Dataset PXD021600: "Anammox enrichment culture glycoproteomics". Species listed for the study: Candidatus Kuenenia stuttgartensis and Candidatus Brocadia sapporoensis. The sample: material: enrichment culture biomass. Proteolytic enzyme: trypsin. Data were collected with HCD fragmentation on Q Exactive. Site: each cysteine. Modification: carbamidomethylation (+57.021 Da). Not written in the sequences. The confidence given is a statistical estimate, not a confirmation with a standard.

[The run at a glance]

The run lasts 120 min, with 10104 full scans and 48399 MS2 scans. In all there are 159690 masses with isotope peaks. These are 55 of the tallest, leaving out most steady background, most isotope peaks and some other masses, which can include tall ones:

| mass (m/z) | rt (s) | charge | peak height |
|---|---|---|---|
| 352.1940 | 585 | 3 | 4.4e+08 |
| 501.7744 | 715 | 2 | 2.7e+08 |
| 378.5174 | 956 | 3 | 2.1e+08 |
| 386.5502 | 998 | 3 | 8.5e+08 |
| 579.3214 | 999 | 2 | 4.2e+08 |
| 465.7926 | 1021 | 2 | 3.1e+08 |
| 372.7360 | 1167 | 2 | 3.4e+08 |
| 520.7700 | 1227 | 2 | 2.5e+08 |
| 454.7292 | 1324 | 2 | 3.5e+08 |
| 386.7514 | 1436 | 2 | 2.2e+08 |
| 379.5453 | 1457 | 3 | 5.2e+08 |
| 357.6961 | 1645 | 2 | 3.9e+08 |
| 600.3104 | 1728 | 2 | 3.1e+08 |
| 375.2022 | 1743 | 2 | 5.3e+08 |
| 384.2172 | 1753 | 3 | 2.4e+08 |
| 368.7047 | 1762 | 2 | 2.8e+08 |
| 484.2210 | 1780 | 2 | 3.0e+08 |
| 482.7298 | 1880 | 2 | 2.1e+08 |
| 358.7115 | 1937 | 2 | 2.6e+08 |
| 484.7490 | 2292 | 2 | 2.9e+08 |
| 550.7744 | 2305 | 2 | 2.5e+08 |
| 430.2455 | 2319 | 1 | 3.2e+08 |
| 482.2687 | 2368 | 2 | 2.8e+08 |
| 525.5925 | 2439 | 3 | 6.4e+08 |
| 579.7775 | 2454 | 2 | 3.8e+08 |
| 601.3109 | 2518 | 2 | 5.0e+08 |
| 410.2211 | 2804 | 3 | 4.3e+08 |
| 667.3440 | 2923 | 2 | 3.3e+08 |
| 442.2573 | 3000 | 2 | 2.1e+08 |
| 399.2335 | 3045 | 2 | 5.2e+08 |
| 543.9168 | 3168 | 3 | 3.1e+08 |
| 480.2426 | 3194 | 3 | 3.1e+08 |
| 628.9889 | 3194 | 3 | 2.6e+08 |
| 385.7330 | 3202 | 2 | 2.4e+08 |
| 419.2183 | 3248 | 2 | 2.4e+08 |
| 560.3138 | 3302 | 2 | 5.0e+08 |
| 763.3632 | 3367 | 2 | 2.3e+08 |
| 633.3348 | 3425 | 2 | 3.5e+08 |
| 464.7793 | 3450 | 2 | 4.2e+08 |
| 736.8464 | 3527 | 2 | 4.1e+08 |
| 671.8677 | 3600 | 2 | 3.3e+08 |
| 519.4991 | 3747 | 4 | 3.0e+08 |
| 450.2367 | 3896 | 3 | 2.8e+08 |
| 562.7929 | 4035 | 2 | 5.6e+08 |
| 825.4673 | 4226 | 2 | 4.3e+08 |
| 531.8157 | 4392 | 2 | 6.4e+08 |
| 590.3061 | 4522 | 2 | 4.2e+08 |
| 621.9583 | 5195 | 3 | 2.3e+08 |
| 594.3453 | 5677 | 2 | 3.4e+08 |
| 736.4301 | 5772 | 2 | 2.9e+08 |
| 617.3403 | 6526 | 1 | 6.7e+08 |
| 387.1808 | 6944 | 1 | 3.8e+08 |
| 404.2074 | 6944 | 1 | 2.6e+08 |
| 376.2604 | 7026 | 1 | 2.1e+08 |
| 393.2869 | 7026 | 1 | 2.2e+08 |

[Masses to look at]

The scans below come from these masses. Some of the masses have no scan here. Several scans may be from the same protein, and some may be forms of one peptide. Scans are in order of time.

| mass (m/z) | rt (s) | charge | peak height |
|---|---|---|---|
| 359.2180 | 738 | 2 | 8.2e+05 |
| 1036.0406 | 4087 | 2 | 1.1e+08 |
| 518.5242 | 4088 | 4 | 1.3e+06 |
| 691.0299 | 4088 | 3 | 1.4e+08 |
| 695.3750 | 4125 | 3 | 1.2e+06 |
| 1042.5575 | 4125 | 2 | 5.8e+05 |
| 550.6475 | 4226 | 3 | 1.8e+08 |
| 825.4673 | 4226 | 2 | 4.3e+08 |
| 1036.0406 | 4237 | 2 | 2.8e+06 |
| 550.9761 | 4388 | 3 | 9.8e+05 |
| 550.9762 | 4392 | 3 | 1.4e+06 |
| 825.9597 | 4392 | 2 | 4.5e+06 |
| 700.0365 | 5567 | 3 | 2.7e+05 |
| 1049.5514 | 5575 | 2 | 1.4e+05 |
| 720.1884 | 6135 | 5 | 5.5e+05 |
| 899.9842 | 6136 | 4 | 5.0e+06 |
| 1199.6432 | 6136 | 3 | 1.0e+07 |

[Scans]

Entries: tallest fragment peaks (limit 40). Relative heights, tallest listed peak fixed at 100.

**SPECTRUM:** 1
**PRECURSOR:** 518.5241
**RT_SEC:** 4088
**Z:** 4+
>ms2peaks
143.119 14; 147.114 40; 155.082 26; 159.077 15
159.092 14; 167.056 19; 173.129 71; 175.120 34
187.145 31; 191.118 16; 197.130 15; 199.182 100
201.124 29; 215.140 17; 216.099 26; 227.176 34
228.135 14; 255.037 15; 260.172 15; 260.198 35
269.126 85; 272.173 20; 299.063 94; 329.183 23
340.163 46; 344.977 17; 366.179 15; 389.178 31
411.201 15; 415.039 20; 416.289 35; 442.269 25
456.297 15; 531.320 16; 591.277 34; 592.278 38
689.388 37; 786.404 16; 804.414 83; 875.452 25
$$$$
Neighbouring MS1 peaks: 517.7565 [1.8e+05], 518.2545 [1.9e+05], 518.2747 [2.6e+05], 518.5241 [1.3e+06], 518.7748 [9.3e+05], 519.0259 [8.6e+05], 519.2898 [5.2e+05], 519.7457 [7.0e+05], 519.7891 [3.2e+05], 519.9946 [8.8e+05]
ID: LITGGLGSSAPGNAAN[+0.9840]GTDGVLK
Conf.: strong
Other candidates: nothing close
Marked peaks: {"147.114": "y1", "199.182": "a2", "216.099": "internal TGG", "227.176": "b2", "228.135": "internal GGL", "260.198": "y2", "269.126": "internal PGN", "329.183": "internal ITGG", "340.163": "internal APGN", "411.201": "internal PGNAA", "416.289": "y4", "442.269": "b5", "531.320": "y5", "689.388": "y7", "786.404": "y8-H2O", "804.414": "y8", "875.452": "y9"}

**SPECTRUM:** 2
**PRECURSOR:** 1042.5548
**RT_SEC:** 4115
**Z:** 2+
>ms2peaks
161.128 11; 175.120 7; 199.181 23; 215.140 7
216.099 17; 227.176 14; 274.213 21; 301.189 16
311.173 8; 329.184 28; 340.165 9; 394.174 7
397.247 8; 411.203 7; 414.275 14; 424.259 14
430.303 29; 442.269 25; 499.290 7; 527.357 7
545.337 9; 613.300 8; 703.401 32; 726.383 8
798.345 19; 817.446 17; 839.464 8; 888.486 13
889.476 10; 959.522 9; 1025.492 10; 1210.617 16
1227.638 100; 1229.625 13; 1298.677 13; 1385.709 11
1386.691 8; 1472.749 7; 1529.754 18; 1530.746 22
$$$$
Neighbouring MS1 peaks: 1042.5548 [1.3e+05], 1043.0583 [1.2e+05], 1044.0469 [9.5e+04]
ID: no peptide assigned

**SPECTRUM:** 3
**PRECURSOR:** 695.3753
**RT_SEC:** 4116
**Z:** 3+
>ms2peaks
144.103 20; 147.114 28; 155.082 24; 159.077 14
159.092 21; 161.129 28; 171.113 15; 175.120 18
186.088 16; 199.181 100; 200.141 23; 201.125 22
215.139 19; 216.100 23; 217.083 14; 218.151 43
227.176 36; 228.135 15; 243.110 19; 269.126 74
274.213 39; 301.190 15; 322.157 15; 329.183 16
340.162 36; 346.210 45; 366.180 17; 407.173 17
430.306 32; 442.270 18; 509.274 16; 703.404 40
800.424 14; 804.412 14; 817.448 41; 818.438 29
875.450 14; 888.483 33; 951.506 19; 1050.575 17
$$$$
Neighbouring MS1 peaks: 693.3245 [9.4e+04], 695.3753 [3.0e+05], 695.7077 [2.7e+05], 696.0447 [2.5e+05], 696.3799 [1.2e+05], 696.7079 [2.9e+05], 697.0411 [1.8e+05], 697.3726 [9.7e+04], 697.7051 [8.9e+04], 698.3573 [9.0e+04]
ID: not identified

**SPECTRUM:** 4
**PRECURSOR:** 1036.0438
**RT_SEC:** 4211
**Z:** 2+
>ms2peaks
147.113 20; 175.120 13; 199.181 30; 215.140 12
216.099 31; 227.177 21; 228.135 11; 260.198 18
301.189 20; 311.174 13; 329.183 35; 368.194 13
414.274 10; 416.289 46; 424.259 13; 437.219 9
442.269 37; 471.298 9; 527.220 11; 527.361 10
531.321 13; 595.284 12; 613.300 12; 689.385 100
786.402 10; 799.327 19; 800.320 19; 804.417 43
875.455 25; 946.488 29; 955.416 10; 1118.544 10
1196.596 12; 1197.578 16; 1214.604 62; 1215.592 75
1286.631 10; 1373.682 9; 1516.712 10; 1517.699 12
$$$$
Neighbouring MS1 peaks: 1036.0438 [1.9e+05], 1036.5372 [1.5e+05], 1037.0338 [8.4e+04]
Same neutral mass as scan 1, in a different charge state, but 2 min later. Recurring here: that scan's b5, y1, y2, y4, y5, y7, y8 and y9.
ID: LITGGLGSSAPGNAAN[+0.9840]GTDGVLK
Conf.: very strong
Other candidates: nothing close
Marked peaks: {"147.113": "y1", "199.181": "a2", "215.140": "internal IT", "216.099": "internal TGG", "227.177": "b2", "228.135": "internal GGL", "260.198": "y2", "329.183": "internal ITGG", "414.274": "a5", "416.289": "y4", "424.259": "b5-H2O", "442.269": "b5", "531.321": "y5", "689.385": "y7", "786.402": "y8-H2O", "804.417": "y8", "875.455": "y9", "946.488": "y10", "1196.596": "y13-H2O", "1197.578": "y13-NH3", "1214.604": "y13", "1516.712": "y17"}

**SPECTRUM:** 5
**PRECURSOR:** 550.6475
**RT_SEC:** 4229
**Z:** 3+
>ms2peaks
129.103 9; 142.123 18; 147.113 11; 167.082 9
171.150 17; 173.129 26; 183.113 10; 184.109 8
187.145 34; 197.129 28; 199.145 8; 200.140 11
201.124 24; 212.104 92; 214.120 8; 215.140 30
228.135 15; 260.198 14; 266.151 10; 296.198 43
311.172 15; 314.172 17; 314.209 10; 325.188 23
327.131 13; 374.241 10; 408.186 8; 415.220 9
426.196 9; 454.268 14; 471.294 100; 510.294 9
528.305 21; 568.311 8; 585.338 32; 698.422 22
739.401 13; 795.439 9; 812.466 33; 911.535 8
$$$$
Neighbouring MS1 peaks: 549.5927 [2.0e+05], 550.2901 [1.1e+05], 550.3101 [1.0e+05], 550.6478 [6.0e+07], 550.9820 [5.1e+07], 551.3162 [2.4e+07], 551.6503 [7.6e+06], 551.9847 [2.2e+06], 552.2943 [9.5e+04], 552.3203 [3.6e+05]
ID: ITVVDPNVNLNPNLK
Conf.: very strong
Other candidates: nothing close
Marked peaks: {"129.103": "y1-H2O", "147.113": "y1", "171.150": "internal VV-CO", "173.129": "internal TV-CO", "183.113": "internal TV-H2O", "184.109": "internal PN-CO", "187.145": "a2", "197.129": "b2-H2O", "199.145": "internal VV", "200.140": "internal NL-CO", "201.124": "internal TV", "212.104": "internal PN", "214.120": "internal NV", "215.140": "b2", "228.135": "internal NL", "260.198": "y2", "296.198": "b3-H2O", "311.172": "internal PNV", "314.172": "internal VVD", "314.209": "b3", "325.188": "internal LNP", "327.131": "internal DPN", "374.241": "y3", "415.220": "internal TVVD", "454.268": "y4-NH3", "471.294": "y4", "510.294": "b5-H2O", "528.305": "b5", "568.311": "y5-NH3", "585.338": "y5", "698.422": "y6", "739.401": "b7", "795.439": "y7-NH3", "812.466": "y7", "911.535": "y8"}

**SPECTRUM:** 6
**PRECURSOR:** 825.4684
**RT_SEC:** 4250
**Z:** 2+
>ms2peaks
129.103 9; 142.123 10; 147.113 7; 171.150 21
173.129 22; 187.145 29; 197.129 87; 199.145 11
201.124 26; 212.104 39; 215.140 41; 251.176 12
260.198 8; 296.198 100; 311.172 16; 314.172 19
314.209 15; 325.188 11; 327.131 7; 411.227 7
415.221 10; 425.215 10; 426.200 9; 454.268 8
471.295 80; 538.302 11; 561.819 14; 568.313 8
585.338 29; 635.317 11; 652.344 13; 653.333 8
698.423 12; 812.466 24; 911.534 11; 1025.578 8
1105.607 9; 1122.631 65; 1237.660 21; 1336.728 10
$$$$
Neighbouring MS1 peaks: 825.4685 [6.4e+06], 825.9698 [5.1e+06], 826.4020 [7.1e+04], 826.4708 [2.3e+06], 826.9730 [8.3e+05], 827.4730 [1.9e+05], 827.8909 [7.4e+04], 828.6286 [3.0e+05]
The same neutral mass as scan 5, at another charge and at about the same time. The peaks in common include scan 5's b3, y1, y2, y4, y5, y6, y7 and y8.
ID: ITVVDPNVNLNPNLK
Conf.: very strong
Other candidates: nothing close
Marked peaks: {"129.103": "y1-H2O", "147.113": "y1", "171.150": "internal VV-CO", "173.129": "internal TV-CO", "187.145": "a2", "197.129": "b2-H2O", "199.145": "internal VV", "201.124": "internal TV", "212.104": "internal PN", "215.140": "b2", "260.198": "y2", "296.198": "b3-H2O", "311.172": "internal PNV", "314.172": "internal VVD", "314.209": "b3", "325.188": "internal LNP", "327.131": "internal DPN", "411.227": "internal VVDP", "415.221": "internal TVVD", "425.215": "internal PNVN", "426.200": "internal VDPN", "454.268": "y4-NH3", "471.295": "y4", "538.302": "internal PNVNL", "561.819": "y10^2", "568.313": "y5-NH3", "585.338": "y5", "652.344": "internal PNVNLN", "698.423": "y6", "812.466": "y7", "911.534": "y8", "1025.578": "y9", "1105.607": "y10-NH3", "1122.631": "y10", "1237.660": "y11", "1336.728": "y12"}

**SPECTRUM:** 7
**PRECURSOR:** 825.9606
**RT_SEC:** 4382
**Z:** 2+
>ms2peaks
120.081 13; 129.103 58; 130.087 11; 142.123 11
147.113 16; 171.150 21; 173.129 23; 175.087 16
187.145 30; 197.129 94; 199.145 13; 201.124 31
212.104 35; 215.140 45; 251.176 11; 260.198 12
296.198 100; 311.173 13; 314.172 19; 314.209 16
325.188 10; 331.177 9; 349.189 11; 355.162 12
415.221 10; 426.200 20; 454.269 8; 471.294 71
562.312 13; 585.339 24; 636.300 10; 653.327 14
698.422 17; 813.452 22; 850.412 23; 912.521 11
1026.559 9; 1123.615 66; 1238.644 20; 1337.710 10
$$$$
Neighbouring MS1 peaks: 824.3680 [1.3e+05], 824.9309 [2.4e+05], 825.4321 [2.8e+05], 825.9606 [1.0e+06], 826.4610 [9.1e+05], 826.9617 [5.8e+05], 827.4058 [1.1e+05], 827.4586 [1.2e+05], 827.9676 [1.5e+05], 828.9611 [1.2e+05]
Compared with scan 6, the neutral mass is about 0.98 Da heavier. Shared peaks include scan 6's b2, b3, y1, y2, y4, y5 and y6. Shifted by that mass, divided by the ion's charge: that scan's y7 to 813.452, y8 to 912.521, y9 to 1026.559, y10 to 1123.615, y10^2 to 562.312.
ID: ITVVDPNVN[+0.9840]LNPNLK
Conf.: very strong
Other candidates: nothing close
Marked peaks: {"129.103": "y1-H2O", "130.087": "y1-NH3", "147.113": "y1", "171.150": "internal VV-CO", "173.129": "internal TV-CO", "187.145": "a2", "197.129": "b2-H2O", "199.145": "internal VV", "201.124": "internal TV", "212.104": "internal PN", "215.140": "b2", "260.198": "y2", "296.198": "b3-H2O", "311.173": "internal PNV", "314.172": "internal VVD", "314.209": "b3", "325.188": "internal LNP", "415.221": "internal TVVD", "426.200": "internal VDPN", "454.269": "y4-NH3", "471.294": "y4", "562.312": "y10^2", "585.339": "y5", "653.327": "internal PNVN[+0.9840]LN", "698.422": "y6", "813.452": "y7", "912.521": "y8", "1026.559": "y9", "1123.615": "y10", "1238.644": "y11", "1337.710": "y12"}

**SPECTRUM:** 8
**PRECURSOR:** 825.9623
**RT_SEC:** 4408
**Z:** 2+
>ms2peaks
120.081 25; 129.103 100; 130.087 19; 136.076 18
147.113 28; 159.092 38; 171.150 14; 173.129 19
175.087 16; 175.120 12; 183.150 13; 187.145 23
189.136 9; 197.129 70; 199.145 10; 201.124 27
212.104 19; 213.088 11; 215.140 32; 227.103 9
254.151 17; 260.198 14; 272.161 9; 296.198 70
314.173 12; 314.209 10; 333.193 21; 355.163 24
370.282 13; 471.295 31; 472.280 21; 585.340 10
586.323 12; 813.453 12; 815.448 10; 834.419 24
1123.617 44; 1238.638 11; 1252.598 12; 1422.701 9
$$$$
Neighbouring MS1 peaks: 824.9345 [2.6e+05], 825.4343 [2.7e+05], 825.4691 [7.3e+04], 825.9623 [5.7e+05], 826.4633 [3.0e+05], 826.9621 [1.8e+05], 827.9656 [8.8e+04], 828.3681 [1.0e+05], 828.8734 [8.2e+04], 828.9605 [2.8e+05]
Same precursor as scan 7 and at about the same time. A modification may sit on another residue here, which would move the fragments between the two sites. Recurring here: scan 7's b2, b3, y1, y2, y7, y10 and y11.
ID: ITVVDPNVNLNPN[+0.9840]LK
Conf.: weak
Other candidates: ITVVDPNVNLN[+0.9840]PNLK (very weak); ITVVDPNVN[+0.9840]LNPNLK (very weak)
The doubt is over which residue is modified.
Marked peaks (top candidate): {"129.103": "y1-H2O", "130.087": "y1-NH3", "147.113": "y1", "171.150": "internal VV-CO", "173.129": "internal TV-CO", "187.145": "a2", "197.129": "b2-H2O", "199.145": "internal VV", "201.124": "internal TV", "212.104": "internal PN", "213.088": "internal DP", "215.140": "b2", "260.198": "y2", "296.198": "b3-H2O", "314.173": "internal VVD", "314.209": "b3", "472.280": "y4", "586.323": "y5", "813.453": "y7", "1123.617": "y10", "1238.638": "y11"}

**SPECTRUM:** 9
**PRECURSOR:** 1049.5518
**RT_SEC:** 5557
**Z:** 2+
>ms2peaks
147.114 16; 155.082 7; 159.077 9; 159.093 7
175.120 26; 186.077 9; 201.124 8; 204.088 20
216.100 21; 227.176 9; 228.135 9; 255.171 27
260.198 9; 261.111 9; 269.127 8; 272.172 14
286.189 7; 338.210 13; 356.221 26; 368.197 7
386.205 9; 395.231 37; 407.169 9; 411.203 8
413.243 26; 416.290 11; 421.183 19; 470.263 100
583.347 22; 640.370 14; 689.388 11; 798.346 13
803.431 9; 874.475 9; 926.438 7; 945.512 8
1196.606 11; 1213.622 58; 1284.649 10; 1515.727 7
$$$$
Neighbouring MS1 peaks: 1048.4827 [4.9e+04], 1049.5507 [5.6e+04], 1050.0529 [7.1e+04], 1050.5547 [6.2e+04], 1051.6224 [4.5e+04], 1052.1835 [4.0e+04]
Compared with scan 4, this peptide measures about 27.02 Da heavier. Recurring here: that scan's y1, y2, y4 and y7.
ID: [+27.9949]-LITGGLGSSAPGNAANGTDGVLK
Conf.: strong
Other candidates: nothing close
Marked peaks: {"147.114": "y1", "155.082": "internal PG", "159.077": "internal TG", "216.100": "internal TGG", "227.176": "a2", "228.135": "internal GGL", "255.171": "b2", "260.198": "y2", "269.127": "internal PGN", "338.210": "b3-H2O", "356.221": "b3", "395.231": "b4-H2O", "411.203": "internal PGNAA", "413.243": "b4", "416.290": "y4", "470.263": "b5", "583.347": "b6", "640.370": "b7", "689.388": "y7", "803.431": "y8", "874.475": "y9", "945.512": "y10", "1196.606": "y13-NH3", "1213.622": "y13", "1284.649": "y14"}

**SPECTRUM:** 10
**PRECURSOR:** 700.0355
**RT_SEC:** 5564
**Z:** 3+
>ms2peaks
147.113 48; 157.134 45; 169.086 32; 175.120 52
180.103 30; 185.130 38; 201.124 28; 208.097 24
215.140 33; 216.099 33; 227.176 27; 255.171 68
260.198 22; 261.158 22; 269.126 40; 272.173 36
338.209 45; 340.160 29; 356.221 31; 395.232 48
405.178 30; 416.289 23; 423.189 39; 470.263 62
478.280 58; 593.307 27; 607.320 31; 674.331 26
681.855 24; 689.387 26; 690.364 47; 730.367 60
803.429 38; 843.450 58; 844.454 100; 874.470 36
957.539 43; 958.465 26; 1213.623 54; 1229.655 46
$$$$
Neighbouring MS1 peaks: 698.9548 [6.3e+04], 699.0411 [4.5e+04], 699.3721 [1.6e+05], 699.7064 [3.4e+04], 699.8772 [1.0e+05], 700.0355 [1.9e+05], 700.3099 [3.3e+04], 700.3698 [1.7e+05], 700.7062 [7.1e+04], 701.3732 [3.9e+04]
ID: [+27.9949]-LITGGLGSSAPGNAANGTDGVLK
Conf.: weak
Other candidates: nothing close
Marked peaks: {"147.113": "y1", "216.099": "internal TGG", "227.176": "a2", "255.171": "b2", "260.198": "y2", "269.126": "internal PGN", "338.209": "b3-H2O", "356.221": "b3", "395.232": "b4-H2O", "416.289": "y4", "470.263": "b5", "607.320": "y13^2", "689.387": "y7", "803.429": "y8", "874.470": "y9", "1213.623": "y13"}

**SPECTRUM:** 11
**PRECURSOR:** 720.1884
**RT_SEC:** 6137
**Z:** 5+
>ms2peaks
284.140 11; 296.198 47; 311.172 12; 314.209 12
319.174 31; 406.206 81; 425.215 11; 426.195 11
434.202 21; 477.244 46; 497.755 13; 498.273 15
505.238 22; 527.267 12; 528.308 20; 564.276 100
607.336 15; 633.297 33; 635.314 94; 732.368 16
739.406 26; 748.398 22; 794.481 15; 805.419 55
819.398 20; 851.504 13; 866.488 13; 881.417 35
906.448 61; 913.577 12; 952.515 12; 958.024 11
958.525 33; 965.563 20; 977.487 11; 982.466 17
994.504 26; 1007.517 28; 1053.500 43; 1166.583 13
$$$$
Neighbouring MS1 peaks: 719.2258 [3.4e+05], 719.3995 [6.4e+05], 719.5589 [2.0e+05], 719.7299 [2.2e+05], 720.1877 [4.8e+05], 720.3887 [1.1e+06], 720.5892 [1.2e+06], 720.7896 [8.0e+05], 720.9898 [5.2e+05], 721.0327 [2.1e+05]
Relative to scan 5, the neutral mass is about 1946.98 Da heavier. Recurring here: scan 5's b3, b5 and b7.
ID: ITVVDPNVNLNPNLKEVIGLQDGFTTGLASAGSSR
Conf.: strong
Other candidates: nothing close
Marked peaks: {"296.198": "b3-H2O", "311.172": "internal PNV", "314.209": "b3", "406.206": "y4", "425.215": "internal PNVN", "477.244": "y5", "528.308": "b5", "564.276": "y6", "635.314": "y7", "739.406": "b7", "748.398": "y8", "805.419": "y9", "952.515": "b9", "1007.517": "y11"}

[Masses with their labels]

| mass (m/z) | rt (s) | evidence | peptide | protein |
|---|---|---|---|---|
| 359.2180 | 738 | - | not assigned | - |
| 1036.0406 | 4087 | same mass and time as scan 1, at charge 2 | LITGGLGSSAPGNAAN[+0.9840]GTDGVLK | S-layer protein (A0A6G7GLF5) |
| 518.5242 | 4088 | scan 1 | LITGGLGSSAPGNAAN[+0.9840]GTDGVLK | S-layer protein (A0A6G7GLF5) |
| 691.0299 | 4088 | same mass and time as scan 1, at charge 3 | LITGGLGSSAPGNAAN[+0.9840]GTDGVLK | S-layer protein (A0A6G7GLF5) |
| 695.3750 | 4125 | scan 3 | not assigned | - |
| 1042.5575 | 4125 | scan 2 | not assigned | - |
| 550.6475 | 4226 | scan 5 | ITVVDPNVNLNPNLK | S-layer protein (A0A6G7GLF5) |
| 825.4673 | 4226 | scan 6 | ITVVDPNVNLNPNLK | S-layer protein (A0A6G7GLF5) |
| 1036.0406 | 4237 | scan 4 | LITGGLGSSAPGNAAN[+0.9840]GTDGVLK | S-layer protein (A0A6G7GLF5) |
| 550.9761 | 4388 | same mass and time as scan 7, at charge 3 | ITVVDPNVN[+0.9840]LNPNLK | S-layer protein (A0A6G7GLF5) |
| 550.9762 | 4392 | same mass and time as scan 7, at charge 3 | ITVVDPNVN[+0.9840]LNPNLK | S-layer protein (A0A6G7GLF5) |
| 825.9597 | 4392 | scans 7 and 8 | ITVVDPNVN[+0.9840]LNPNLK | S-layer protein (A0A6G7GLF5) |
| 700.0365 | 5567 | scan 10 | [+27.9949]-LITGGLGSSAPGNAANGTDGVLK (only a guess) | S-layer protein (A0A6G7GLF5), if the peptide is right |
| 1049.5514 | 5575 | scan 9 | [+27.9949]-LITGGLGSSAPGNAANGTDGVLK | S-layer protein (A0A6G7GLF5) |
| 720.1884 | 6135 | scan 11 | ITVVDPNVNLNPNLKEVIGLQDGFTTGLASAGSSR | S-layer protein (A0A6G7GLF5) |
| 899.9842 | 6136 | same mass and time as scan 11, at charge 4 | ITVVDPNVNLNPNLKEVIGLQDGFTTGLASAGSSR | S-layer protein (A0A6G7GLF5) |
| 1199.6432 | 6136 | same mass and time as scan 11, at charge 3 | ITVVDPNVNLNPNLKEVIGLQDGFTTGLASAGSSR | S-layer protein (A0A6G7GLF5) |

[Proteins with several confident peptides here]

- Scans 1, 4, 5, 6, 7, 8, 9 and 11: 3 peptides of S-layer protein (KsCSTR_09970, A0A6G7GLF5, Kuenenia stuttgartiensis). These scans cover residues 139-161 and 219-253 of its 1563 residues. Scan 10 may belong here too.